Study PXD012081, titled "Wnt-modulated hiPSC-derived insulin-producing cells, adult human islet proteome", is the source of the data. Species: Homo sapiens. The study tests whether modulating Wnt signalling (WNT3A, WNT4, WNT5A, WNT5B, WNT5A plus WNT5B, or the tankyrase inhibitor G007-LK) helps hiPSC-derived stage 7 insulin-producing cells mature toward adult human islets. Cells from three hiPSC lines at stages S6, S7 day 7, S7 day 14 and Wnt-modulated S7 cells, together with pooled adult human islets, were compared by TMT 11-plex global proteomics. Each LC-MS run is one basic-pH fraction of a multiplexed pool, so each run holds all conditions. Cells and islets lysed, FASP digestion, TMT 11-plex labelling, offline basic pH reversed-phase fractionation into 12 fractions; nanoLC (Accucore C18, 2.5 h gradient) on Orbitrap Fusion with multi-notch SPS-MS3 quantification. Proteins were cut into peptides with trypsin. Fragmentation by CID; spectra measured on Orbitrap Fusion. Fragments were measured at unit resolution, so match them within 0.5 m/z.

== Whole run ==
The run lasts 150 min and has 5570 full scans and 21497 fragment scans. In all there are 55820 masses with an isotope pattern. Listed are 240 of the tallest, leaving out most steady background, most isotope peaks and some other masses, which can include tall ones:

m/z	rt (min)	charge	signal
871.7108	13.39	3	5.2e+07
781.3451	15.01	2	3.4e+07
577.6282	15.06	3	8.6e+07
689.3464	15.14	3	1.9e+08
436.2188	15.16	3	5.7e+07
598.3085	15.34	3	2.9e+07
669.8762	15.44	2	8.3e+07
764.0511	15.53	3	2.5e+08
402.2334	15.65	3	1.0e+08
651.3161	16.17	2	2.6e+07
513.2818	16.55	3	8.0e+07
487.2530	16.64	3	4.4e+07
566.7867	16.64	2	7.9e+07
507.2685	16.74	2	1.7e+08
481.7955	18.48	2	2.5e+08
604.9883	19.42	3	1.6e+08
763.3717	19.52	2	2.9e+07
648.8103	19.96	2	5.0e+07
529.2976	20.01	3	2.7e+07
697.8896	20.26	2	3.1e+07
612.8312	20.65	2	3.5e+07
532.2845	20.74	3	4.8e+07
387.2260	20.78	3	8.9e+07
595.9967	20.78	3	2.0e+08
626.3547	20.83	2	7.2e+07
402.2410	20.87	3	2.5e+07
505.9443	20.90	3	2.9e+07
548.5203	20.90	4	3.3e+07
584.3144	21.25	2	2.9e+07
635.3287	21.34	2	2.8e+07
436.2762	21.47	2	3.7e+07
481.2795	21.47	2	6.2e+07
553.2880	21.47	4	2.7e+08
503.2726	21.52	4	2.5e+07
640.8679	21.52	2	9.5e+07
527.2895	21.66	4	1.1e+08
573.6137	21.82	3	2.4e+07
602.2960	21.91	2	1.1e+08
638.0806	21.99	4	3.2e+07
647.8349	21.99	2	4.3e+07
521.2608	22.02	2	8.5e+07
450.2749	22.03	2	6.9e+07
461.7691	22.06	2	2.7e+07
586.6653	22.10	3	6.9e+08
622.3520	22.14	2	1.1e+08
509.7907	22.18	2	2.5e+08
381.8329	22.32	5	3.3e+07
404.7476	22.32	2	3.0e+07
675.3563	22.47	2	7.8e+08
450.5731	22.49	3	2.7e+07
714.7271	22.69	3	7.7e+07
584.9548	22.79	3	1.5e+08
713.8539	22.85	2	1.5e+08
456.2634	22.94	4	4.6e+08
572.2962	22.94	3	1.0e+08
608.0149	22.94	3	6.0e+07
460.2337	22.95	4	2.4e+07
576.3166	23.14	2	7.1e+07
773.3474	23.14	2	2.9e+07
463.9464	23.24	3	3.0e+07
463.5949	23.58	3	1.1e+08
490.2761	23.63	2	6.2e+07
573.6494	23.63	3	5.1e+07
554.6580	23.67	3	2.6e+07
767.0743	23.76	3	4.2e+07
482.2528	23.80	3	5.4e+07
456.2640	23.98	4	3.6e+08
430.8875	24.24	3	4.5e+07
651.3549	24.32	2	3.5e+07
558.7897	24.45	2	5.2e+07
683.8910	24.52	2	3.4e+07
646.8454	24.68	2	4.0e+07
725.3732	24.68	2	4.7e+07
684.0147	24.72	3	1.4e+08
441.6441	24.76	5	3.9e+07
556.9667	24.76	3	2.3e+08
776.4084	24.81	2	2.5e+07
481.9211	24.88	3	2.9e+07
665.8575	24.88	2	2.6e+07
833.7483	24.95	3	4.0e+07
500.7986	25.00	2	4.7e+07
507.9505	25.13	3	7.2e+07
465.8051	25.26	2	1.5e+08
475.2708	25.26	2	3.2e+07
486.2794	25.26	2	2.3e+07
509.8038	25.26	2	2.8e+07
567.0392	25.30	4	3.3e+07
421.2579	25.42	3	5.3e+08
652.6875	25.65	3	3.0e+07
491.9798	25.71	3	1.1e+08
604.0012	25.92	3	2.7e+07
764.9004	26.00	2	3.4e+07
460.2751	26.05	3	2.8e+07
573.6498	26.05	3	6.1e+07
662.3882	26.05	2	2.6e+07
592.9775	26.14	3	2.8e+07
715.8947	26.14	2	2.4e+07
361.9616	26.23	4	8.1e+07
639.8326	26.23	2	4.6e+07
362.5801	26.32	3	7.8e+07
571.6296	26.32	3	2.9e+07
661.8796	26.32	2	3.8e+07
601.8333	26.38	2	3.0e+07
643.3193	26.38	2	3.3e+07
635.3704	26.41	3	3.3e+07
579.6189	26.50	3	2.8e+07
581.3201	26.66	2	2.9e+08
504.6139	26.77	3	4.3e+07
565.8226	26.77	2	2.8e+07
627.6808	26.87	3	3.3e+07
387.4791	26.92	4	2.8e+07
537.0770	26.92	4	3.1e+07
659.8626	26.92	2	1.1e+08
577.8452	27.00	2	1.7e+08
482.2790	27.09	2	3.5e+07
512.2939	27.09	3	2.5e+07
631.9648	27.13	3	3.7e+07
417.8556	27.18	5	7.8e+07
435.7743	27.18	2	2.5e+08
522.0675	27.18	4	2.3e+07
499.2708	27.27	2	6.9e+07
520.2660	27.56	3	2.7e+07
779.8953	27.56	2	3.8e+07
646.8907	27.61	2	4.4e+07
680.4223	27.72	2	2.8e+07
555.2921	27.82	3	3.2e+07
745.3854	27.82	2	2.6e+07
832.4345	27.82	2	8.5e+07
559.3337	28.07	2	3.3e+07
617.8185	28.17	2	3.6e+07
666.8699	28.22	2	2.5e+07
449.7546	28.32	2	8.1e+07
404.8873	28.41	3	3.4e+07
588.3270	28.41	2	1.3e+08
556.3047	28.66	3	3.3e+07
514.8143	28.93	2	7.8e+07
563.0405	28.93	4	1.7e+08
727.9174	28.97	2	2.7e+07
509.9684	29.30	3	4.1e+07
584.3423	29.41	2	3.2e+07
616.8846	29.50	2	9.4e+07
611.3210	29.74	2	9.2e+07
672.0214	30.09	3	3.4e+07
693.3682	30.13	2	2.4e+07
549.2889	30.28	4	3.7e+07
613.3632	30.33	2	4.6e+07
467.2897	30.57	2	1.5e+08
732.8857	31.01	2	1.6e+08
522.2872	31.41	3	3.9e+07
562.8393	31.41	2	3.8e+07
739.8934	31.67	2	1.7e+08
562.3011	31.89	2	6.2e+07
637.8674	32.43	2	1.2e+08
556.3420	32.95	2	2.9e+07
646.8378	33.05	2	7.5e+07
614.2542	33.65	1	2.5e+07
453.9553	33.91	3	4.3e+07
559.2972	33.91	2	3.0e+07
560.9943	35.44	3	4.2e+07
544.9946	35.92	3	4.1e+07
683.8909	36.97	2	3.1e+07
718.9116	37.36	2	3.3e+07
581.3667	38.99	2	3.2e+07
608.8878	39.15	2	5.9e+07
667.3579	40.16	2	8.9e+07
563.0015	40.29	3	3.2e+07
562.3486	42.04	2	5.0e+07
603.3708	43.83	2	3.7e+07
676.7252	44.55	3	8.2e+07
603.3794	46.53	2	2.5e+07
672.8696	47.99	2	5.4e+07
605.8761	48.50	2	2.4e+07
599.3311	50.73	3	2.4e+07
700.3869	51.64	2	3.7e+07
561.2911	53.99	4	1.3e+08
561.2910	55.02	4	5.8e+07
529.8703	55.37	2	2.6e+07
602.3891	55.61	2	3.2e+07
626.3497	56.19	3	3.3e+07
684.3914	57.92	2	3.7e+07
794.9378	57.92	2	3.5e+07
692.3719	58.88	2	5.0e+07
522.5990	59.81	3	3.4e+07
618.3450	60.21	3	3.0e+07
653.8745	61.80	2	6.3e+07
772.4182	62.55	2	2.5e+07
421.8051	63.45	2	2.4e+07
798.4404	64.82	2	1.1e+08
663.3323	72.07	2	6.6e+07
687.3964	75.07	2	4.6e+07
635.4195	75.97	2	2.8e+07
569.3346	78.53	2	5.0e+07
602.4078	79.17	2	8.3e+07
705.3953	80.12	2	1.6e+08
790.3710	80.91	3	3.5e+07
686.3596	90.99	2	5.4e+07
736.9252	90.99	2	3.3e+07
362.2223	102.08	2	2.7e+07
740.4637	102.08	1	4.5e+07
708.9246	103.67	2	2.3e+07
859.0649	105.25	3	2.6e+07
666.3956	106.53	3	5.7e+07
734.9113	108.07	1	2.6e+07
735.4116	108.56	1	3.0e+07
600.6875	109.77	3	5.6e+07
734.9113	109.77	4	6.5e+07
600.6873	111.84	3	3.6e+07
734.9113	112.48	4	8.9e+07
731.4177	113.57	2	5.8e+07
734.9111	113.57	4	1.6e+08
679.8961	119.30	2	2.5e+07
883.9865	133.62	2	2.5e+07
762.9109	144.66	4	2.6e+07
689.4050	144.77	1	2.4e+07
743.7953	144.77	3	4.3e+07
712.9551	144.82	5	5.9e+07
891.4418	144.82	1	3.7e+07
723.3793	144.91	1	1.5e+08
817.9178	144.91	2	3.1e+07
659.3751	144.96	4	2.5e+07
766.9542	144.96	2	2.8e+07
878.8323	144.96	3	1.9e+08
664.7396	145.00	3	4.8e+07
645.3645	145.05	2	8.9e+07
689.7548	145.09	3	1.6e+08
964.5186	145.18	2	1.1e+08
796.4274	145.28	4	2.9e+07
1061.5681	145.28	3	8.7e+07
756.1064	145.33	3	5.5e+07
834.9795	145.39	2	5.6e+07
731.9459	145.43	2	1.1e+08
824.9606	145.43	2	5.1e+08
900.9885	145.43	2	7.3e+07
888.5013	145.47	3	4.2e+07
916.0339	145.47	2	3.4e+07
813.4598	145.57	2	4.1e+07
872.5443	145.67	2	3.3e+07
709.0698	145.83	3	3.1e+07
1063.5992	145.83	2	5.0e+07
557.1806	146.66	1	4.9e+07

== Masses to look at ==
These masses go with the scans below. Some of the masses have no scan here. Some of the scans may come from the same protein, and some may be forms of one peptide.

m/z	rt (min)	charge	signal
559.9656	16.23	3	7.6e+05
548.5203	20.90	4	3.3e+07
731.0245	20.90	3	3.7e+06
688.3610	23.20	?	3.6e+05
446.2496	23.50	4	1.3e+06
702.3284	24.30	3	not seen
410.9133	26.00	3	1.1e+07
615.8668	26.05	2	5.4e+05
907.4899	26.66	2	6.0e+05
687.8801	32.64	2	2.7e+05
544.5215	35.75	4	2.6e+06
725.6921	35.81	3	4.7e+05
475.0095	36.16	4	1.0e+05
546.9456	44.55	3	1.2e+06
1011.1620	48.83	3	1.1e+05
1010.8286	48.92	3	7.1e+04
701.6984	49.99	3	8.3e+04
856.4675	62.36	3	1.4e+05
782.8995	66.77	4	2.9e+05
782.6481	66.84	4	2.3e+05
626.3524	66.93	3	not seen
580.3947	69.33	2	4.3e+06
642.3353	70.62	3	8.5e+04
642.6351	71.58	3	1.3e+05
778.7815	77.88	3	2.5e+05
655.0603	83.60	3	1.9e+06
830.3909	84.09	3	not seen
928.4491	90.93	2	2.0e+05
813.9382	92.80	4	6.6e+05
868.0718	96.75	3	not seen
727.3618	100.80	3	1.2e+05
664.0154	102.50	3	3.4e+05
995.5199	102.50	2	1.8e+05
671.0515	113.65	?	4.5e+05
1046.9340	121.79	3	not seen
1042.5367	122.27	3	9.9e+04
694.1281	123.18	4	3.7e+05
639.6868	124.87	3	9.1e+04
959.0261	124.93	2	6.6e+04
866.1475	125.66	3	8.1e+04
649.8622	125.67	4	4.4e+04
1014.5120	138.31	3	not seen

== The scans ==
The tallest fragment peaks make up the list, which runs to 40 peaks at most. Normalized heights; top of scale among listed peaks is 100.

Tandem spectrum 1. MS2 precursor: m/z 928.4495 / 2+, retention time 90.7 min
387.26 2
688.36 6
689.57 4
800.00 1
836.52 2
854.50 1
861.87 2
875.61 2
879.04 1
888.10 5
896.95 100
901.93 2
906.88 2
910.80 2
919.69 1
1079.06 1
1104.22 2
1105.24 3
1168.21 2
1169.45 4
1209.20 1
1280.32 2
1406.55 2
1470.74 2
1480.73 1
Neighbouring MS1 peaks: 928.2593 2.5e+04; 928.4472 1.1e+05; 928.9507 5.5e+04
Leading candidate: [TMT6plex]-M[Oxidation]SLASC[Carbamidomethyl]GTDWDIVR
Estimated probability: 60%
Other candidates: n/a
Protein: Pre-mRNA-splicing factor ATP-dependent RNA helicase PRP16 (DHX38, Q92620), if the peptide is right
Ions assigned: 387.26 [y3], 688.36 [y5], 1168.21 [b9], 1104.22 [y9-17]

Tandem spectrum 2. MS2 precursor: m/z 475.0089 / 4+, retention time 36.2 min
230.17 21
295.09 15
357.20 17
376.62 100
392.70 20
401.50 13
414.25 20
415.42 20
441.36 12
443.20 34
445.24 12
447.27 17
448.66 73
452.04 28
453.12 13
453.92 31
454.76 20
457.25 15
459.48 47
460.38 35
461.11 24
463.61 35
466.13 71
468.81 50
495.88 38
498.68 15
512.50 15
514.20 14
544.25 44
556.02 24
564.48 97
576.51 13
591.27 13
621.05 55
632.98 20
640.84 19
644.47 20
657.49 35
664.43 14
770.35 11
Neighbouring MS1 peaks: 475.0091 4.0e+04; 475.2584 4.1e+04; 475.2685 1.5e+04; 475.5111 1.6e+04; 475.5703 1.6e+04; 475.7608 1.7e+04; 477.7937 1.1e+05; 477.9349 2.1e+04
Leading candidate: [TMT6plex]-GQEILHC[Carbamidomethyl]YGPHK[TMT6plex]
Estimated probability: 98%
Other candidates: n/a
Protein: Protein-lysine N-methyltransferase SMYD4 (SMYD4, Q8IYR2)
Ions assigned: 495.88 [y6(2+)], 564.48 [y7(2+)], 621.05 [y8(2+)], 544.25 [b3], 657.49 [b4], 644.47 [b9(2+)], 376.62 [y1 or y7(3+)]

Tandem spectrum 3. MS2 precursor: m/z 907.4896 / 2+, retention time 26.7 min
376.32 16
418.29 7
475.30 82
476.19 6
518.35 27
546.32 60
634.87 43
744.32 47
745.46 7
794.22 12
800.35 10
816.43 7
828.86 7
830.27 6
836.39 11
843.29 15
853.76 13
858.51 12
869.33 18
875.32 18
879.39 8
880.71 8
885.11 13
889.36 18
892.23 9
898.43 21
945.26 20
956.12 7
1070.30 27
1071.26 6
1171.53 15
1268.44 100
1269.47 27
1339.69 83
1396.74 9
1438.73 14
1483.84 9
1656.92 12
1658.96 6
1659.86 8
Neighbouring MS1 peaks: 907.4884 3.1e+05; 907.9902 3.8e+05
Leading candidate: [TMT6plex]-TSGAPPESNPGDVK[TMT6plex]
Estimated probability: 99%
Other candidates: n/a
Protein: Neurofascin (NFASC, O94856)
Ions assigned: 376.32 [y1], 744.32 [y5], 858.51 [y6], 945.26 [y7], 1171.53 [y9], 1268.44 [y10], 634.87 [y10(2+)], 1339.69 [y11], 1396.74 [y12], 1483.84 [y13], 418.29 [b2], 546.32 [b4], 869.33 [b7], 1070.30 [b9], 1438.73 [b13], 518.35 [a4], 475.30 [y2 or b3], 898.43 [prec-18(2+)], 745.46 [y5 M+1], 1071.26 [b9 M+1], 1269.47 [y10 M+1]

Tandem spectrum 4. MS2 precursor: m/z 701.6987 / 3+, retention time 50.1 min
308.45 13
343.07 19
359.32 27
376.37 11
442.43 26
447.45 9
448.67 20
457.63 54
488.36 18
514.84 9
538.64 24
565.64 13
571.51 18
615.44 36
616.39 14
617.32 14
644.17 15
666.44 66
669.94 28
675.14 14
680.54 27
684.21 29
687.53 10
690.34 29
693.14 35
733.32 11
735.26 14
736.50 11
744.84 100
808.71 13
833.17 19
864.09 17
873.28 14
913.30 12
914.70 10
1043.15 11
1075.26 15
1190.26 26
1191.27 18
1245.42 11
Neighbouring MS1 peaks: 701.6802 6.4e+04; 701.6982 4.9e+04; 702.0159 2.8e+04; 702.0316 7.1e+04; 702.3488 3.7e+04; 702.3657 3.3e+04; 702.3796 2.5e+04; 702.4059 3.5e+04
Leading candidate: [TMT6plex]-TELC[Carbamidomethyl]ENVDPNSPAAK[TMT6plex]
Estimated probability: 90%
Other candidates: n/a
Protein: Metabotropic glutamate receptor 7 (GRM7, Q14831)
Ions assigned: 615.44 [y4], 913.30 [y7], 457.63 [y7(2+)], 514.84 [y8(2+)], 733.32 [b4], 1075.26 [b7], 538.64 [b7(2+)], 1190.26 [b8], 644.17 [b9(2+)], 744.84 [b11(2+)], 864.09 [b14(2+)], 684.21 [y5-18], 616.39 [y4 M+1], 1191.27 [b8 M+1]

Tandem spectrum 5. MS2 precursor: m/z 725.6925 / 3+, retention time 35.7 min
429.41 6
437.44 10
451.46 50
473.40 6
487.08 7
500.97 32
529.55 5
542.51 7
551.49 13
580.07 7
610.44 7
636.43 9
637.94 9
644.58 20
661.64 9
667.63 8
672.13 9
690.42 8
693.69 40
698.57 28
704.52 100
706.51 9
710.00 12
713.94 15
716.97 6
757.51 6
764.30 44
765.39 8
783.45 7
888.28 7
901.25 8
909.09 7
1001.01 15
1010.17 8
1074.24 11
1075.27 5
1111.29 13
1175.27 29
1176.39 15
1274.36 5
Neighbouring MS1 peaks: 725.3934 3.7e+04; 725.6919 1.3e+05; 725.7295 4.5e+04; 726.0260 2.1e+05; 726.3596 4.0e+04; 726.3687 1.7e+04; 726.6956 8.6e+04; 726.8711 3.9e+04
Leading candidate: [TMT6plex]-SGVYQHVTGEMM[Oxidation]GGHAIR
Estimated probability: 95%
Other candidates: [TMT6plex]-SGVYQHVTGEM[Oxidation]MGGHAIR 5%
Protein: Cathepsin B (CTSB, P07858)
Ions assigned (top candidate): 610.44 [y6], 888.28 [y8], 1074.24 [y10], 1175.27 [y11], 1274.36 [y12], 637.94 [y12(2+)], 706.51 [y13(2+)], 636.43 [b4], 764.30 [b5], 451.46 [b6(2+)], 500.97 [b7(2+)], 551.49 [b8(2+)], 644.58 [b10(2+)], 710.00 [b11(2+)], 783.45 [b12(2+)], 909.09 [b15(2+)], 1001.01 [b17(2+)], 765.39 [b5 M+1], 1075.27 [y10 M+1], 1176.39 [y11 M+1]

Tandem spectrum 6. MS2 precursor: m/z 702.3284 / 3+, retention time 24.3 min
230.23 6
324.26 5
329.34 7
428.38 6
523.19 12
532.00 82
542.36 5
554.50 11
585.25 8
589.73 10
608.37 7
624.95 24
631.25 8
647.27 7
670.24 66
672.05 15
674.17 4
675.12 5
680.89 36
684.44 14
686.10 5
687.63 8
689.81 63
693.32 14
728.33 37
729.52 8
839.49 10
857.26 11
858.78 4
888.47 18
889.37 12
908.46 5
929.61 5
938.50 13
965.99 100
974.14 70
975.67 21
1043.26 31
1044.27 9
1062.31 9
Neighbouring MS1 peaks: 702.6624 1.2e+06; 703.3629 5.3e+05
Leading candidate: [TMT6plex]-C[Carbamidomethyl]FTAC[Carbamidomethyl]ESEEDK[TMT6plex]DR
Estimated probability: 90%
Other candidates: n/a
Protein: Leukocyte receptor cluster member 8 (LENG8, Q96PV6)
Ions assigned: 647.27 [y3], 324.26 [y3(2+)], 554.50 [y7(2+)], 858.78 [y12(2+)], 672.05 [b9(2+)], 908.46 [b11(2+)], 965.99 [b12(2+)], 689.81 [y9-18(2+)]

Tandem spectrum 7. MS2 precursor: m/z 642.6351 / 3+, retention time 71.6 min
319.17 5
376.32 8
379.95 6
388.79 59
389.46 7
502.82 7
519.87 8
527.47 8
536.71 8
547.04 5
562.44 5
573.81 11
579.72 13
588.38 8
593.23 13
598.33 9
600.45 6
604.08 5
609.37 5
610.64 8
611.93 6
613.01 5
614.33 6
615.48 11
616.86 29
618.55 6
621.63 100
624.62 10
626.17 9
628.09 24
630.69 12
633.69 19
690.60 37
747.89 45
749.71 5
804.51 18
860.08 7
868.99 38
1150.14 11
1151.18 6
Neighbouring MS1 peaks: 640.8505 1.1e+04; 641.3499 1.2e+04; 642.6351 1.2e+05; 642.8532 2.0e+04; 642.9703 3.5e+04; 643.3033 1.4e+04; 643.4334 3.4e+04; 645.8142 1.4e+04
Leading candidate: [Acetyl]-M[Oxidation]ELDFGHFDERDK[TMT6plex]
Estimated probability: 99%
Other candidates: n/a
Protein: Neuronal migration protein doublecortin (DCX, O43602)
Ions assigned: 388.79 [y4(2+)], 519.87 [y6(2+)], 588.38 [y7(2+)], 616.86 [y8(2+)], 690.60 [y9(2+)], 747.89 [y10(2+)], 804.51 [y11(2+)], 536.71 [y11(3+)], 868.99 [y12(2+)], 319.17 [b2], 547.04 [b4], 860.08 [y12-18(2+)], 376.32 [y1 or b6(2+)]

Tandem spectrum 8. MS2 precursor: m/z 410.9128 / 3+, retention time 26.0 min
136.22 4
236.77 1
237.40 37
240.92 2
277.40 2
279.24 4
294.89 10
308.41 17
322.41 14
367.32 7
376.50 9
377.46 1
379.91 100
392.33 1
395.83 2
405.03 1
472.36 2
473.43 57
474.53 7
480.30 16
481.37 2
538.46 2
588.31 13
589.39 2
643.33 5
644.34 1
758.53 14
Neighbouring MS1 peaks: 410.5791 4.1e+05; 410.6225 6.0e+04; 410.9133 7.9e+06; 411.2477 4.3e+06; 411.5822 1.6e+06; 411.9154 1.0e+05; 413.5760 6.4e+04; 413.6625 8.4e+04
Leading candidate: [TMT6plex]-GWSTPPK[TMT6plex]
Estimated probability: 95%
Other candidates: n/a
Protein: Complement factor H-related protein 1 (CFHR1, Q03591) (or a close relative)
Ions assigned: 376.50 [y1], 322.41 [b4-18(2+)], 237.40 [y2(2+) or b2(2+)], 379.91 [y5(2+) or b5(2+)], 473.43 [y2 or b2], 758.53 [y5 or b5], 377.46 [y1 M+1]

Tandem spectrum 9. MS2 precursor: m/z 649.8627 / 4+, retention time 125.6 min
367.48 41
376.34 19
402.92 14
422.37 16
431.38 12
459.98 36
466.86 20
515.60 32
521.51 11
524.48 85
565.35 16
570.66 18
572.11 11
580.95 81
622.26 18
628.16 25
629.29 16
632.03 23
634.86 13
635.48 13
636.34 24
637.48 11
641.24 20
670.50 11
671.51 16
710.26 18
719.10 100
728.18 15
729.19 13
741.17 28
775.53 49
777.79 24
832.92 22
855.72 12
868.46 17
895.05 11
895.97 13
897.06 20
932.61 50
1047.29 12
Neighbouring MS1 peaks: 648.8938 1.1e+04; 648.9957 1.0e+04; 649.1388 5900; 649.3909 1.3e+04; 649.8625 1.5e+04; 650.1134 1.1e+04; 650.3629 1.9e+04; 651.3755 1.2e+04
Leading candidate: [TMT6plex]-SM[Oxidation]TPAQADLEFLENAK[TMT6plex]K[TMT6plex]
Estimated probability: 99%
Other candidates: n/a
Protein: Protein 4.1 (EPB41, P11171)
Ions assigned: 376.34 [y1], 402.92 [y3(2+)], 459.98 [y4(2+)], 832.92 [y10(2+)], 868.46 [y11(2+)], 622.26 [y12(3+)], 565.35 [b3], 524.48 [b8(2+)], 580.95 [b9(2+)], 897.06 [b14(2+)], 515.60 [b8-18(2+)], 636.34 [b10-18(2+)], 367.48 [y2(2+) or b5(2+)], 719.10 [y8(2+) or b11(2+)], 775.53 [y9(2+) or b12(2+)]

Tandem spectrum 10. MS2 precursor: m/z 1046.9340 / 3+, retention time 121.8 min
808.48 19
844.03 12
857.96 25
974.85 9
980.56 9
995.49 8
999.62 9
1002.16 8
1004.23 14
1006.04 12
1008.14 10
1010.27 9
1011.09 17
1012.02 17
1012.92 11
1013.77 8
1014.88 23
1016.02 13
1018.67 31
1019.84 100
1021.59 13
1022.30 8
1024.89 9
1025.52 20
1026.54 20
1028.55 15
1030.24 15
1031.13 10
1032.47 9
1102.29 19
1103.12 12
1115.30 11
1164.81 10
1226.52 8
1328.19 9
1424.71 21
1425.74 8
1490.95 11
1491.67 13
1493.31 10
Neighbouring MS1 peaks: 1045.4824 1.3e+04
Leading candidate: [TMT6plex]-AEAEK[TMT6plex]DGVK[TMT6plex]VPTTLAEYC[Carbamidomethyl]IK[TMT6plex]
Estimated probability: 90%
Other candidates: n/a
Protein: Ubiquitin-conjugating enzyme E2 R2 (UBE2R2, Q712K3)
Ions assigned: 1226.52 [y8], 1424.71 [y10], 1018.67 [y14(2+)], 808.48 [b9(2+)], 857.96 [b10(2+)], 995.49 [y6-17], 1425.74 [y10 M+1]

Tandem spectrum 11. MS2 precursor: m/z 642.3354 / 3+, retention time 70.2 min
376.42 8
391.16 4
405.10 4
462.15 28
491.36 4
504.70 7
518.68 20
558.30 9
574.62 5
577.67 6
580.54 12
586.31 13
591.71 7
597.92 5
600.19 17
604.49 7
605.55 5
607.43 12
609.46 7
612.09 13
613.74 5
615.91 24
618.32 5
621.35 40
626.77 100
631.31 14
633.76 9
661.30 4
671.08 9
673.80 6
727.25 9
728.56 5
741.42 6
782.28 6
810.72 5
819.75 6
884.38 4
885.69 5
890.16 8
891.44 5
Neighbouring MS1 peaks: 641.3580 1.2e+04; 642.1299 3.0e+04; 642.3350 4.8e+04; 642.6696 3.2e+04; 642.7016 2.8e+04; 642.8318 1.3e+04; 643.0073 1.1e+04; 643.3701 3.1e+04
Leading candidate: [TMT6plex]-LLQSHNLYFGSNM[Oxidation]R
Estimated probability: 90%
Other candidates: n/a
Protein: Nuclear pore complex protein Nup85 (NUP85, Q9BW27)
Ions assigned: 727.25 [y6], 890.16 [y7], 462.15 [b6(2+)], 518.68 [b7(2+)], 600.19 [b8(2+)], 671.08 [y11(2+) or b4]

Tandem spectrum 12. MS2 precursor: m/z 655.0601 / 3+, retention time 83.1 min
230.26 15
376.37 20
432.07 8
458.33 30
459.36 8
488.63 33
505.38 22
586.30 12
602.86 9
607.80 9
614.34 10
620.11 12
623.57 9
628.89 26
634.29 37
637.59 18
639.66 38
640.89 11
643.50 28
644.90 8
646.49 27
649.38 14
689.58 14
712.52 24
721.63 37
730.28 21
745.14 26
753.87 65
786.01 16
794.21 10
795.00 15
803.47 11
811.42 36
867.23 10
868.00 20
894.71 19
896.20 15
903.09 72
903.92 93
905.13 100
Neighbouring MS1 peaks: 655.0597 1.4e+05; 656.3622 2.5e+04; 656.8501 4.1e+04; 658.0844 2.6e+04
Leading candidate: [TMT6plex]-LDQVSSEIK[TMT6plex]EK[TMT6plex]
Estimated probability: 99%
Other candidates: n/a
Protein: Very-long-chain 3-oxoacyl-CoA reductase (HSD17B12, Q53GQ0)
Ions assigned: 376.37 [y1], 505.38 [y2], 432.07 [y3(2+)], 488.63 [y4(2+)], 639.66 [y7(2+)], 689.58 [y8(2+)], 753.87 [y9(2+)], 811.42 [y10(2+)], 458.33 [b2], 586.30 [b3], 730.28 [b9(2+)], 649.38 [prec-18(3+)], 459.36 [b2 M+1]

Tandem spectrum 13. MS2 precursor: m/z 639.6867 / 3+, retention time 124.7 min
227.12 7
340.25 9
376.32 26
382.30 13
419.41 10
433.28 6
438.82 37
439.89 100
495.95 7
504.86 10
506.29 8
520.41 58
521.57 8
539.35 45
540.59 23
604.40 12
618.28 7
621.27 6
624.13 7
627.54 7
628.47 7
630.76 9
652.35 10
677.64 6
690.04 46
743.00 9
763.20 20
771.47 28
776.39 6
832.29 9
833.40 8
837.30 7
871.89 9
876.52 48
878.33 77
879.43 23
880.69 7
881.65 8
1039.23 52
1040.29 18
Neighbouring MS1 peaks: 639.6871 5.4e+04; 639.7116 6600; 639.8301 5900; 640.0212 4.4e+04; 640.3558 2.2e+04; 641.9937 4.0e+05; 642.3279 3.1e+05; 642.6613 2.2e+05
Leading candidate: [TMT6plex]-SEVAM[Oxidation]LYPELYK[TMT6plex]
Estimated probability: 99%
Other candidates: n/a
Protein: Probable phospholipid-transporting ATPase IIA (ATP9A, O75110)
Ions assigned: 376.32 [y1], 539.35 [y2], 652.35 [y3], 878.33 [y5], 439.89 [y5(2+)], 763.20 [b5], 876.52 [b6], 438.82 [b6(2+)], 1039.23 [b7], 520.41 [b7(2+)], 690.04 [b10(2+)], 771.47 [b11(2+)], 382.30 [b5(2+) or y4-18(2+)], 879.43 [y5 M+1], 1040.29 [b7 M+1]

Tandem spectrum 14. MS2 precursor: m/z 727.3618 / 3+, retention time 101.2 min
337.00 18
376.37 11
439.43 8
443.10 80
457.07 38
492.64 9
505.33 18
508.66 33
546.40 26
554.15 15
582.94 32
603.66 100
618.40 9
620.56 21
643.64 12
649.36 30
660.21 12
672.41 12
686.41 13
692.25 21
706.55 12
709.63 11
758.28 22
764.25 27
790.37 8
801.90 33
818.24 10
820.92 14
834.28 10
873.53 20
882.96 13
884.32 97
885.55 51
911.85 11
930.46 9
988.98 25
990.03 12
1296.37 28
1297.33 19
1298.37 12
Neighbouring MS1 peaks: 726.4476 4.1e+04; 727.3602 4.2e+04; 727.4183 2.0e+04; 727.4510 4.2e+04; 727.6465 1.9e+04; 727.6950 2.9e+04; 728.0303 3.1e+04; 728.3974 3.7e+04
Leading candidate: [TMT6plex]-C[Carbamidomethyl]GVPFSC[Carbamidomethyl]C[Carbamidomethyl]VPDPAQK[TMT6plex]
Estimated probability: 99%
Other candidates: n/a
Protein: Tetraspanin-14 (TSPAN14, Q8NG11)
Ions assigned: 376.37 [y1], 672.41 [y4], 337.00 [y4(2+)], 884.32 [y6], 443.10 [y6(2+)], 492.64 [y7(2+)], 818.24 [y12(2+)], 546.40 [b3], 790.37 [b5], 439.43 [b6(2+)], 1296.37 [b9], 1297.33 [b9 M+1]

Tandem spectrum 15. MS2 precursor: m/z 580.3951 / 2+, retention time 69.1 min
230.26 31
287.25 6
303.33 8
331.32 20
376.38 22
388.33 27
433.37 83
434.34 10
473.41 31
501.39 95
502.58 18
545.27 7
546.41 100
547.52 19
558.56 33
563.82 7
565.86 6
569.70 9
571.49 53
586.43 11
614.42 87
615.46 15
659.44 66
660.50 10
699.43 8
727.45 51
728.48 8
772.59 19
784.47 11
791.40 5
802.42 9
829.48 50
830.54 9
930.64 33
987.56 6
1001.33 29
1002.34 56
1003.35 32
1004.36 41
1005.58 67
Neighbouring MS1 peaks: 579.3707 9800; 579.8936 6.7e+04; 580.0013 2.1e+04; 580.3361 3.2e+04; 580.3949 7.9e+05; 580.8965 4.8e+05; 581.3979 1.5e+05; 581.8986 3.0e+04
Leading candidate: [TMT6plex]-TGLIIGK[TMT6plex]
Estimated probability: 99%
Other candidates: n/a
Protein: Far upstream element-binding protein 1 (FUBP1, Q96AE4)
Ions assigned: 376.38 [y1], 433.37 [y2], 546.41 [y3], 659.44 [y4], 772.59 [y5], 829.48 [y6], 331.32 [b1], 388.33 [b2], 501.39 [b3], 614.42 [b4], 727.45 [b5], 784.47 [b6], 303.33 [a1], 473.41 [a3], 586.43 [a4], 699.43 [a5], 571.49 [prec-18(2+)], 434.34 [y2 M+1], 502.58 [b3 M+1], 547.52 [y3 M+1], 615.46 [b4 M+1], 660.50 [y4 M+1], 728.48 [b5 M+1], 830.54 [y6 M+1]

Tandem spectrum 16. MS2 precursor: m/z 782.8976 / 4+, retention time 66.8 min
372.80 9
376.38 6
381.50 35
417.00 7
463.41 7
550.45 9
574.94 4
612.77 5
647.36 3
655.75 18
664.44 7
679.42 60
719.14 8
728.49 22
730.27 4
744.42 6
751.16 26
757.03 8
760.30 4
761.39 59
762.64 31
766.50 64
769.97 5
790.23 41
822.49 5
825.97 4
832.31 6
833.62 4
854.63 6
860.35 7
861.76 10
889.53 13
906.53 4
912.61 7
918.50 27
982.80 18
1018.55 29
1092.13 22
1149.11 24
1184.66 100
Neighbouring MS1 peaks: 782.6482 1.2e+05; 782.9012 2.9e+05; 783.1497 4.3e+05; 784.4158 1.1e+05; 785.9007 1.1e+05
Leading candidate: [TMT6plex]-LDGQ[Deamidated]TPHEEREEAIEAFNAPNSSK[TMT6plex]
Estimated probability: 50%
Other candidates: [TMT6plex]-LDGQTPHEER[Deamidated]EEAIEAFNAPNSSK[TMT6plex] 30%
Protein: SWI/SNF-related matrix-associated actin-dependent regulator of chromatin subfamily A member 1 (SMARCA1, P28370), if the peptide is right
Ions assigned (top candidate): 376.38 [y1], 463.41 [y2], 550.45 [y3], 664.44 [y4], 761.39 [y5], 381.50 [y5(2+)], 417.00 [y6(2+)], 861.76 [b13(2+)], 918.50 [b14(2+)], 982.80 [b15(2+)], 655.75 [b15(3+)], 1018.55 [b16(2+)], 679.42 [b16(3+)], 1092.13 [b17(2+)], 1149.11 [b18(2+)], 766.50 [b18(3+)], 1184.66 [b19(2+)], 790.23 [b19(3+)], 889.53 [b22(3+)], 744.42 [y5-17], 728.49 [b5-17 or b17(3+)]

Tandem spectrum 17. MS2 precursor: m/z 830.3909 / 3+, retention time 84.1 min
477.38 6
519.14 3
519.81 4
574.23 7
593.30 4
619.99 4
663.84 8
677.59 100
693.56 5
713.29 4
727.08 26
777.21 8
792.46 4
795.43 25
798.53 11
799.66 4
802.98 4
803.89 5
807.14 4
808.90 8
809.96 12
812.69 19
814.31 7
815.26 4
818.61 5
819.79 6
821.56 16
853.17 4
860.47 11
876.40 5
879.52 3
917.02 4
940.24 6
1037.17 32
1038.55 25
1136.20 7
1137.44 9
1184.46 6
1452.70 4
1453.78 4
Leading candidate: [TMT6plex]-RLTWEYC[Carbamidomethyl]DVPSC[Carbamidomethyl]STC[Carbamidomethyl]GLR
Estimated probability: 90%
Other candidates: n/a
Protein: Tissue-type plasminogen activator (PLAT, P00750)
Ions assigned: 853.17 [y7], 940.24 [y8], 1037.17 [y9], 519.14 [y9(2+)], 1136.20 [y10], 677.59 [b8(2+)], 1452.70 [b9], 727.08 [b9(2+)], 818.61 [b11(2+)], 809.96 [b11-18(2+)], 1453.78 [b9 M+1]

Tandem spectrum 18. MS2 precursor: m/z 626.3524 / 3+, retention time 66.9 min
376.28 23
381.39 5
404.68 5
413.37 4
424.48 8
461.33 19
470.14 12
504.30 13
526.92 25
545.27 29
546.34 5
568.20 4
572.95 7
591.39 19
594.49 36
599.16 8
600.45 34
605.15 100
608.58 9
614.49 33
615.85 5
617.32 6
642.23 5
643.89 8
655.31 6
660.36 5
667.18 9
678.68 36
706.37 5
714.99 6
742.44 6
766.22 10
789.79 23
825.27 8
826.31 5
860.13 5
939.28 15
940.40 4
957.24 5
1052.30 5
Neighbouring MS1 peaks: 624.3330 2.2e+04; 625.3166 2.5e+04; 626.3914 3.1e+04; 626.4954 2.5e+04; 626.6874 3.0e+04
Leading candidate: [TMT6plex]-ESVPPSIIM[Oxidation]SSQK[TMT6plex]
Estimated probability: 99%
Other candidates: n/a
Protein: NADH dehydrogenase [ubiquinone] 1 alpha subcomplex subunit 7 (NDUFA7, O95182)
Ions assigned: 376.28 [y1], 504.30 [y2], 591.39 [y3], 825.27 [y5], 413.37 [y5(2+)], 667.18 [y10(2+)], 545.27 [b3], 642.23 [b4], 526.92 [b8(2+)], 600.45 [b9(2+)], 643.89 [b10(2+)], 660.36 [y4-18], 678.68 [b11-18(2+)], 742.44 [b12-18(2+)], 461.33 [b7-18(2+) or y6-17(2+)], 470.14 [b7(2+) or y6(2+)], 546.34 [b3 M+1]

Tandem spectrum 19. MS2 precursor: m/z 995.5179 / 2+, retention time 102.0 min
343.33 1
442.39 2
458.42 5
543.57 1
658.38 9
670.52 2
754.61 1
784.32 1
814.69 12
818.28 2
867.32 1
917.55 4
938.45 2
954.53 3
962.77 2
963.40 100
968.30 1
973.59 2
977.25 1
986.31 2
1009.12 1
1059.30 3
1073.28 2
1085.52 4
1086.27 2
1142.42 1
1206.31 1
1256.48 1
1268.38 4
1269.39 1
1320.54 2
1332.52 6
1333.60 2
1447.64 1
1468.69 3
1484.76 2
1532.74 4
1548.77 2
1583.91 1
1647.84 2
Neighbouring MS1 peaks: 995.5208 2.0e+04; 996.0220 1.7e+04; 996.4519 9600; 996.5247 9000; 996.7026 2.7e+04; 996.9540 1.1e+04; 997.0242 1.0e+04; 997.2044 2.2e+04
Leading candidate: [TMT6plex]-LVTDC[Carbamidomethyl]VAAM[Oxidation]NPDAVLR
Estimated probability: 99%
Other candidates: n/a
Protein: 3'(2'),5'-bisphosphate nucleotidase 1 (BPNT1, O95861)
Ions assigned: 458.42 [y4], 670.52 [y6], 1332.52 [y12], 1548.77 [y14], 442.39 [b2], 658.38 [b4], 917.55 [b6], 1532.74 [b12], 1333.60 [y12 M+1]

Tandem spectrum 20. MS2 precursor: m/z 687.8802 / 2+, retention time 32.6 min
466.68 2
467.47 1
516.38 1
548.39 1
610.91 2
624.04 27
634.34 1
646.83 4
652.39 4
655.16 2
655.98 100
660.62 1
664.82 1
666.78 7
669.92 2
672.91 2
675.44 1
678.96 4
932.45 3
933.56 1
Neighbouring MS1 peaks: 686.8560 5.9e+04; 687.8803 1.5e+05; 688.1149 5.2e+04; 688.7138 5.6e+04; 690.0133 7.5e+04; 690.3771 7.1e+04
Leading candidate: [TMT6plex]-TVQM[Oxidation]M[Oxidation]FK[TMT6plex]
Estimated probability: 60%
Other candidates: n/a
Protein: Serpin B8 (SERPINB8, P50452), if the peptide is right
Ions assigned: 652.39 [y3-18], 678.96 [prec-18(2+)]

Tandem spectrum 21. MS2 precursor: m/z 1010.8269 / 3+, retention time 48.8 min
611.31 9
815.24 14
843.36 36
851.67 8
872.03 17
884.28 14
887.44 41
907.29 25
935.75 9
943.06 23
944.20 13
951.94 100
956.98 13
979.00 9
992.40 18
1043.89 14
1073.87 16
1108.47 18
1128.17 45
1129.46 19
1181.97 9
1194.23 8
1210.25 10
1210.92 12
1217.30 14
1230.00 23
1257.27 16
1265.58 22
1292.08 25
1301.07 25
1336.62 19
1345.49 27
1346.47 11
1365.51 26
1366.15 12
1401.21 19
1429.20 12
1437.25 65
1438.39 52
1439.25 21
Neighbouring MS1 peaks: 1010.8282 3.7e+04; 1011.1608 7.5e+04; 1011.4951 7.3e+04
Leading candidate: [TMT6plex]-AFYGSEEDEAK[TMT6plex]GAGSEETAAAAAPSR
Estimated probability: 99%
Other candidates: n/a
Protein: AP-3 complex subunit beta-2 (AP3B2, Q13367)
Ions assigned: 815.24 [y9], 1217.30 [y13], 1345.49 [y15], 851.67 [y16(2+)], 887.44 [y17(2+)], 951.94 [y18(2+)], 1073.87 [y20(2+)], 1181.97 [y22(2+)], 1210.92 [y23(2+)], 1365.51 [y25(2+)], 611.31 [b3], 884.28 [b6], 1128.17 [b8], 1257.27 [b9], 843.36 [b11(2+)], 872.03 [b12(2+)], 907.29 [b13(2+)], 935.75 [b14(2+)], 1043.89 [b16(2+)], 1108.47 [b17(2+)], 1230.00 [b20(2+)], 1265.58 [b21(2+)], 1301.07 [b22(2+)], 1336.62 [b23(2+)], 1129.46 [y21-18(2+)], 1292.08 [y24(2+) or b22-18(2+)], 1346.47 [y15 M+1]

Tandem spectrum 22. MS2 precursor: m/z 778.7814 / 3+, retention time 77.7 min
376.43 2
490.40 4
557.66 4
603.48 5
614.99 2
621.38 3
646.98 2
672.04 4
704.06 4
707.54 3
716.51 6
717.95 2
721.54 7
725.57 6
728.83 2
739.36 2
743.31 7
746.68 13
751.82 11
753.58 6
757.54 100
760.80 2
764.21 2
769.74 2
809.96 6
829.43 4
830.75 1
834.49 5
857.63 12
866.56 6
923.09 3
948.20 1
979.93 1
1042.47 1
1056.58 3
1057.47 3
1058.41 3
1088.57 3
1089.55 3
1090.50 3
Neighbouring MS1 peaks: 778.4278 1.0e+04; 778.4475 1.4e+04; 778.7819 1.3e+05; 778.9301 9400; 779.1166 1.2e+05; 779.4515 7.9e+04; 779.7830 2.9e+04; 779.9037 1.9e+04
Leading candidate: [TMT6plex]-EM[Oxidation]DANK[TMT6plex]ENVILINK[TMT6plex]
Estimated probability: 99%
Other candidates: n/a
Protein: Large subunit GTPase 1 homolog (LSG1, Q9H089)
Ions assigned: 490.40 [y2], 603.48 [y3], 716.51 [y4], 621.38 [b3], 704.06 [b8(2+)], 753.58 [b9(2+)], 809.96 [b10(2+)], 866.56 [b11(2+)], 923.09 [b12(2+)], 857.63 [y11(2+) or b11-18(2+)]

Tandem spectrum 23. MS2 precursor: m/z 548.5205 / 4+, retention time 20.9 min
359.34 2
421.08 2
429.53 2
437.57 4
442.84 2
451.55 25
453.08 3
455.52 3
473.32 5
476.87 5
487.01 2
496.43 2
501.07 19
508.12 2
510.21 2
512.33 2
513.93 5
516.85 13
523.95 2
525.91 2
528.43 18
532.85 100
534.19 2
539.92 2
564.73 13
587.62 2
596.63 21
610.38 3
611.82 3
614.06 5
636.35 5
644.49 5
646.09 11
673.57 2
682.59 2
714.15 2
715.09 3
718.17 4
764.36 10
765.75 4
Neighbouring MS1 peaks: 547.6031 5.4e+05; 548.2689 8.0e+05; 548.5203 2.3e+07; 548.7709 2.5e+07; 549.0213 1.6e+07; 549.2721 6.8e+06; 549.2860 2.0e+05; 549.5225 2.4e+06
Compared with scan 5, the neutral mass is about 16.00 Da heavier. The peaks in common include scan 5's b4, b5, b6(2+), b7(2+), b10(2+) and y6. Moved by the same mass, divided by the ion's charge: scan 5's y12(2+) to 646.09.
Leading candidate: [TMT6plex]-SGVYQHVTGEM[Oxidation]M[Oxidation]GGHAIR
Estimated probability: 99%
Other candidates: n/a
Protein: Cathepsin B (CTSB, P07858)
Ions assigned: 359.34 [y3], 496.43 [y4], 610.38 [y6], 596.63 [y11(2+)], 646.09 [y12(2+)], 473.32 [b3], 636.35 [b4], 764.36 [b5], 451.55 [b6(2+)], 501.07 [b7(2+)], 644.49 [b10(2+)]

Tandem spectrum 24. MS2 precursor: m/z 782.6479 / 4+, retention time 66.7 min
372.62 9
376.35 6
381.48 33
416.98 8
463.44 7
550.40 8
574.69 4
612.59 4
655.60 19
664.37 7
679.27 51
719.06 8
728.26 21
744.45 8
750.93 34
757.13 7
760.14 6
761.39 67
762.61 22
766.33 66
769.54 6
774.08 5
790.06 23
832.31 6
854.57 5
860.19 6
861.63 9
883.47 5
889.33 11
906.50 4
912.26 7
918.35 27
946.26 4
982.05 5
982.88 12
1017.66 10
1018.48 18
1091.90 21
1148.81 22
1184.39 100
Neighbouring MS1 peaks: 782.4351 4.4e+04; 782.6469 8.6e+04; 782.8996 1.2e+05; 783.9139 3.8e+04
Leading candidate: [TMT6plex]-LDGQTPHEEREEAIEAFNAPNSSK[TMT6plex]
Estimated probability: 99%
Other candidates: n/a
Protein: SWI/SNF-related matrix-associated actin-dependent regulator of chromatin subfamily A member 1 (SMARCA1, P28370)
Ions assigned: 376.35 [y1], 463.44 [y2], 550.40 [y3], 664.37 [y4], 761.39 [y5], 381.48 [y5(2+)], 832.31 [y6], 416.98 [y6(2+)], 861.63 [b13(2+)], 982.88 [b15(2+)], 655.60 [b15(3+)], 1018.48 [b16(2+)], 679.27 [b16(3+)], 1091.90 [b17(2+)], 728.26 [b17(3+)], 1148.81 [b18(2+)], 766.33 [b18(3+)], 1184.39 [b19(2+)], 889.33 [b22(3+)], 918.35 [b14(2+) or b23(3+)]

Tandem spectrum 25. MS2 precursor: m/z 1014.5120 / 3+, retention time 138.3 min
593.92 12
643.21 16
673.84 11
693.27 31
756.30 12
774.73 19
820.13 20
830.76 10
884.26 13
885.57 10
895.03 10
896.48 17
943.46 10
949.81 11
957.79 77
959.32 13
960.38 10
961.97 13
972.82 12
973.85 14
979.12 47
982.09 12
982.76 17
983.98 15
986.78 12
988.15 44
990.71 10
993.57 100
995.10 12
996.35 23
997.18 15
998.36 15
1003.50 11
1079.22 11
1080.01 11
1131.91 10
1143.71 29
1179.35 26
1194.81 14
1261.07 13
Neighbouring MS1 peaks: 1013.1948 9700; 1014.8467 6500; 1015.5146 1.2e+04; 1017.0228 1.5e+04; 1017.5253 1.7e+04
Leading candidate: [TMT6plex]-ISSTSHTQDVVYLQQQLQAYAM[Oxidation]ER
Estimated probability: 99%
Other candidates: n/a
Protein: Thyroid receptor-interacting protein 11 (TRIP11, Q15643)
Ions assigned: 756.30 [y6], 884.26 [y7], 943.46 [b7], 593.92 [b9(2+)], 693.27 [b11(2+)], 774.73 [b12(2+)], 895.03 [b14(2+)], 959.32 [b15(2+)], 1143.71 [b18(2+)], 1179.35 [b19(2+)], 1261.07 [b20(2+)]

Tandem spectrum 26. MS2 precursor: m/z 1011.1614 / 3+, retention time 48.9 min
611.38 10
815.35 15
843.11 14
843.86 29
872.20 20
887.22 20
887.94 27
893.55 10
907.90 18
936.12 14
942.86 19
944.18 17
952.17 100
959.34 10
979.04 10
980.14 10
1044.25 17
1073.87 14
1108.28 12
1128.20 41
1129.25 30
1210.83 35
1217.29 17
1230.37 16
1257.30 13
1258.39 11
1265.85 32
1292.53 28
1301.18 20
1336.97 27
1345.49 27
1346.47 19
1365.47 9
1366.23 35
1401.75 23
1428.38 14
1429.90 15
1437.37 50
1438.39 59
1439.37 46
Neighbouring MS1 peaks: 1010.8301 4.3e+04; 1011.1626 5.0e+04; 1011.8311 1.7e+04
Leading candidate: [TMT6plex]-AFYGSEEDEAK[TMT6plex]GAGSEETAAAAAPSR isolated at M+1
Estimated probability: 99%
Other candidates: n/a
Protein: AP-3 complex subunit beta-2 (AP3B2, Q13367)
Ions assigned: 815.35 [y9], 944.18 [y10], 1217.29 [y13], 1345.49 [y15], 887.22 [y17(2+)], 952.17 [y18(2+)], 1073.87 [y20(2+)], 1210.83 [y23(2+)], 1365.47 [y25(2+)], 1128.20 [b8], 1257.30 [b9], 936.12 [b14(2+)], 1044.25 [b16(2+)], 1108.28 [b17(2+)], 1230.37 [b20(2+)], 1265.85 [b21(2+)], 1301.18 [b22(2+)], 1336.97 [b23(2+)], 1428.38 [b25(2+)], 942.86 [y18-18(2+)], 1129.25 [b8 M+1], 1258.39 [b9 M+1], 1346.47 [y15 M+1]

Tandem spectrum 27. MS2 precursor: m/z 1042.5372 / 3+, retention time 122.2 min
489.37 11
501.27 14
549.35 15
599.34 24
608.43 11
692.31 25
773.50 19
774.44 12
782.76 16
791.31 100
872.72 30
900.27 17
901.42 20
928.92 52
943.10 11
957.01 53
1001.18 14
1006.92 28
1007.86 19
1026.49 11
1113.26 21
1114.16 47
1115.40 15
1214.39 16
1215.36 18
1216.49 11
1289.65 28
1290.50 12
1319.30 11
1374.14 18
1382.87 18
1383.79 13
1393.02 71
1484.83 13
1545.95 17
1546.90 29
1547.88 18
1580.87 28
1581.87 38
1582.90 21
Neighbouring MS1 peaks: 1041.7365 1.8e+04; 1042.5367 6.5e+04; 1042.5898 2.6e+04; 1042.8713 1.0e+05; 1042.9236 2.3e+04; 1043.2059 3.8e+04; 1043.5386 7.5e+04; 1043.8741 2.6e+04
Leading candidate: [TMT6plex]-YHLM[Oxidation]PIITPAYPQQNSTYNVSVSTR
Estimated probability: 90%
Other candidates: n/a
Protein: Poly(A) polymerase alpha (PAPOLA, P51003)
Ions assigned: 549.35 [y5], 1026.49 [y9], 1580.87 [y14], 791.31 [y14(2+)], 872.72 [y15(2+)], 1214.39 [b8], 692.31 [b10(2+)], 1545.95 [b11], 773.50 [b11(2+)], 1006.92 [y18(2+) or b15(2+)], 1113.26 [y10 or b7], 1289.65 [b20(2+) or y23-18(2+)]

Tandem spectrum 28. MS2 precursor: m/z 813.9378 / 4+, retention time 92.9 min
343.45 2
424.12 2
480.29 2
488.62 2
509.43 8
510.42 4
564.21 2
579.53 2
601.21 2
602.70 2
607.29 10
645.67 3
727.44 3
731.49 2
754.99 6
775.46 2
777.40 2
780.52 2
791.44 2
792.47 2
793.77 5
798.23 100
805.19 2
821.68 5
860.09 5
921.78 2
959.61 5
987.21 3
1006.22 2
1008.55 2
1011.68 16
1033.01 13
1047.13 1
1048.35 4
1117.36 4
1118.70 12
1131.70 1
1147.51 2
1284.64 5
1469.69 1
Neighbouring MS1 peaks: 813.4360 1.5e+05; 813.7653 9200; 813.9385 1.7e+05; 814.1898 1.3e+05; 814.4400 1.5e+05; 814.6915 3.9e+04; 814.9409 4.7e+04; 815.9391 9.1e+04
Leading candidate: [TMT6plex]-M[Oxidation]LADDAEAGAEDEK[TMT6plex]EVEELK[TMT6plex]K[TMT6plex]
Estimated probability: 99%
Other candidates: n/a
Protein: Zinc finger CCCH domain-containing protein 4 (ZC3H4, Q9UPT8)
Ions assigned: 424.12 [y3(2+)], 488.62 [y4(2+)], 602.70 [y6(2+)], 645.67 [y10(3+)], 754.99 [y14(3+)], 798.23 [y15(3+)], 821.68 [y16(3+)], 860.09 [y17(3+)], 791.44 [b5]

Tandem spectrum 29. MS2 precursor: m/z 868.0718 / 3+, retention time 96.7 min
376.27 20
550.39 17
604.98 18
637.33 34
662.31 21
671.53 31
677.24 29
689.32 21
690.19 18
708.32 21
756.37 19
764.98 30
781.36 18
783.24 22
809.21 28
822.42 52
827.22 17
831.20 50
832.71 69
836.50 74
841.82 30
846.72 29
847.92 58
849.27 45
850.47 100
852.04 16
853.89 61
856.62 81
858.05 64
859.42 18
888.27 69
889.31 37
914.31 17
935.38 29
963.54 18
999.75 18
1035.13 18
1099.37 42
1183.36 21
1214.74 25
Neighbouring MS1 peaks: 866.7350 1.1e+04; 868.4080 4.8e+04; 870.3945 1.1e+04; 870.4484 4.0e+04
Leading candidate: [TMT6plex]-GGNFGFGDSR[Deamidated]GGGGNFGPGPGSNFR
Estimated probability: 65%
Other candidates: [TMT6plex]-GGNFGFGDSRGGGGN[Deamidated]FGPGPGSNFR 15%
Protein: Heterogeneous nuclear ribonucleoproteins A2/B1 (HNRNPA2B1, P22626), if the peptide is right
Ions assigned (top candidate): 677.24 [y6], 831.20 [y8], 888.27 [y9], 1035.13 [y10], 689.32 [y15(2+)], 999.75 [y21(2+)], 662.31 [b5], 809.21 [b6], 858.05 [b16(2+)], 935.38 [b18(2+)], 963.54 [b19(2+)], 1214.74 [b24(2+)], 781.36 [a6], 889.31 [y9 M+1]

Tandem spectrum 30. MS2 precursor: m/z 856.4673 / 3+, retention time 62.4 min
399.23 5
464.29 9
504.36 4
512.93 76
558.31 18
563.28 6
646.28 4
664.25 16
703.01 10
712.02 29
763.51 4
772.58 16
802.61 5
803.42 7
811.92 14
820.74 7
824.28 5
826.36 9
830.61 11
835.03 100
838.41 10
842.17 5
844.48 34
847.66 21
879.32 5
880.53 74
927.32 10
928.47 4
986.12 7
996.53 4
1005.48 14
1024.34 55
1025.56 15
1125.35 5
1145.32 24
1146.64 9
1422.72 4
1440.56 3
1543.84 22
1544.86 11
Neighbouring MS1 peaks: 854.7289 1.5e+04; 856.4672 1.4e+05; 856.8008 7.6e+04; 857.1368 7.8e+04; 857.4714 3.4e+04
Leading candidate: [TMT6plex]-GEAAPGPAPPAPEATPPPASAAGK[TMT6plex]
Estimated probability: 90%
Other candidates: n/a
Protein: Ribosome biogenesis protein SLX9 homolog (SLX9, Q9NSI2)
Ions assigned: 504.36 [y3], 830.61 [y7], 927.32 [y8], 464.29 [y8(2+)], 1024.34 [y9], 512.93 [y9(2+)], 1125.35 [y10], 563.28 [y10(2+)], 1422.72 [y13], 712.02 [y13(2+)], 844.48 [y16(2+)], 1005.48 [y20(2+)], 1145.32 [b11], 1543.84 [b15], 772.58 [b15(2+)], 820.74 [b16(2+)], 703.01 [y13-18(2+)], 996.53 [y20-18(2+)], 763.51 [b15-18(2+)], 811.92 [b16-18(2+)], 558.31 [b4 or y4-17], 1544.86 [b15 M+1]

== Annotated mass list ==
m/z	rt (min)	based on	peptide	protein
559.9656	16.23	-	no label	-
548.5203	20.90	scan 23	[TMT6plex]-SGVYQHVTGEM[Oxidation]M[Oxidation]GGHAIR	CTSB
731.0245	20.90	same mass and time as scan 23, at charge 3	[TMT6plex]-SGVYQHVTGEM[Oxidation]M[Oxidation]GGHAIR	CTSB
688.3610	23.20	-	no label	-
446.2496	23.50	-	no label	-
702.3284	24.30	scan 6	[TMT6plex]-C[Carbamidomethyl]FTAC[Carbamidomethyl]ESEEDK[TMT6plex]DR	LENG8
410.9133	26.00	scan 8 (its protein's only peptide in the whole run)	[TMT6plex]-GWSTPPK[TMT6plex]	CFHR1 (or a close relative) (rests on one peptide)
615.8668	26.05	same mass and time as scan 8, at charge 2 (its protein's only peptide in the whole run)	[TMT6plex]-GWSTPPK[TMT6plex]	CFHR1 (or a close relative) (rests on one peptide)
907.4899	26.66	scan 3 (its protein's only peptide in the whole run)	[TMT6plex]-TSGAPPESNPGDVK[TMT6plex]	NFASC (rests on one peptide)
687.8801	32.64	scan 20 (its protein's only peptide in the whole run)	[TMT6plex]-TVQM[Oxidation]M[Oxidation]FK[TMT6plex] (uncertain)	SERPINB8, if the peptide is right (rests on one peptide)
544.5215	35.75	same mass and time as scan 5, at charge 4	[TMT6plex]-SGVYQHVTGEMM[Oxidation]GGHAIR (site uncertain)	CTSB
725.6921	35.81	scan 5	[TMT6plex]-SGVYQHVTGEMM[Oxidation]GGHAIR (site uncertain)	CTSB
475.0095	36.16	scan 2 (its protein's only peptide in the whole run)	[TMT6plex]-GQEILHC[Carbamidomethyl]YGPHK[TMT6plex]	SMYD4 (rests on one peptide)
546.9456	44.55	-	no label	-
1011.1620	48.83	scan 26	[TMT6plex]-AFYGSEEDEAK[TMT6plex]GAGSEETAAAAAPSR isolated at M+1	AP3B2
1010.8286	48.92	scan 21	[TMT6plex]-AFYGSEEDEAK[TMT6plex]GAGSEETAAAAAPSR	AP3B2
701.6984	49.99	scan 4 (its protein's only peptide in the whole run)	[TMT6plex]-TELC[Carbamidomethyl]ENVDPNSPAAK[TMT6plex]	GRM7 (rests on one peptide)
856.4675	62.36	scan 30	[TMT6plex]-GEAAPGPAPPAPEATPPPASAAGK[TMT6plex]	SLX9
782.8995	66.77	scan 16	[TMT6plex]-LDGQ[Deamidated]TPHEEREEAIEAFNAPNSSK[TMT6plex] (only a guess)	SMARCA1, if the peptide is right
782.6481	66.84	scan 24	[TMT6plex]-LDGQTPHEEREEAIEAFNAPNSSK[TMT6plex]	SMARCA1
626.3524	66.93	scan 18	[TMT6plex]-ESVPPSIIM[Oxidation]SSQK[TMT6plex]	NDUFA7
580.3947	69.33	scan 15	[TMT6plex]-TGLIIGK[TMT6plex]	FUBP1
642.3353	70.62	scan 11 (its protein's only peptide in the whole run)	[TMT6plex]-LLQSHNLYFGSNM[Oxidation]R	NUP85 (rests on one peptide)
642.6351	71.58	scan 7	[Acetyl]-M[Oxidation]ELDFGHFDERDK[TMT6plex]	DCX
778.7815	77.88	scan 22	[TMT6plex]-EM[Oxidation]DANK[TMT6plex]ENVILINK[TMT6plex]	LSG1
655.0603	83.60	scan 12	[TMT6plex]-LDQVSSEIK[TMT6plex]EK[TMT6plex]	HSD17B12
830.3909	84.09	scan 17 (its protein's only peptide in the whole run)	[TMT6plex]-RLTWEYC[Carbamidomethyl]DVPSC[Carbamidomethyl]STC[Carbamidomethyl]GLR	PLAT (rests on one peptide)
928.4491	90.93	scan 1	[TMT6plex]-M[Oxidation]SLASC[Carbamidomethyl]GTDWDIVR (uncertain)	DHX38, if the peptide is right
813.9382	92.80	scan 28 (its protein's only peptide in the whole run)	[TMT6plex]-M[Oxidation]LADDAEAGAEDEK[TMT6plex]EVEELK[TMT6plex]K[TMT6plex]	ZC3H4 (rests on one peptide)
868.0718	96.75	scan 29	[TMT6plex]-GGNFGFGDSR[Deamidated]GGGGNFGPGPGSNFR (uncertain)	HNRNPA2B1, if the peptide is right
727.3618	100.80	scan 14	[TMT6plex]-C[Carbamidomethyl]GVPFSC[Carbamidomethyl]C[Carbamidomethyl]VPDPAQK[TMT6plex]	TSPAN14
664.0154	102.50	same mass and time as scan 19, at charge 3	[TMT6plex]-LVTDC[Carbamidomethyl]VAAM[Oxidation]NPDAVLR	BPNT1
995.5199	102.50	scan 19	[TMT6plex]-LVTDC[Carbamidomethyl]VAAM[Oxidation]NPDAVLR	BPNT1
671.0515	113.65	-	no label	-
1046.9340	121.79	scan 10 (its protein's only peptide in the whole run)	[TMT6plex]-AEAEK[TMT6plex]DGVK[TMT6plex]VPTTLAEYC[Carbamidomethyl]IK[TMT6plex]	UBE2R2 (rests on one peptide)
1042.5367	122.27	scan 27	[TMT6plex]-YHLM[Oxidation]PIITPAYPQQNSTYNVSVSTR	PAPOLA
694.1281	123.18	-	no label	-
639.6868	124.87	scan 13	[TMT6plex]-SEVAM[Oxidation]LYPELYK[TMT6plex]	ATP9A
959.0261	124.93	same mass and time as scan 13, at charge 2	[TMT6plex]-SEVAM[Oxidation]LYPELYK[TMT6plex]	ATP9A
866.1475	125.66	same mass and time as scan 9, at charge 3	[TMT6plex]-SM[Oxidation]TPAQADLEFLENAK[TMT6plex]K[TMT6plex]	EPB41
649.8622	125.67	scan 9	[TMT6plex]-SM[Oxidation]TPAQADLEFLENAK[TMT6plex]K[TMT6plex]	EPB41
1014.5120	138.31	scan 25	[TMT6plex]-ISSTSHTQDVVYLQQQLQAYAM[Oxidation]ER	TRIP11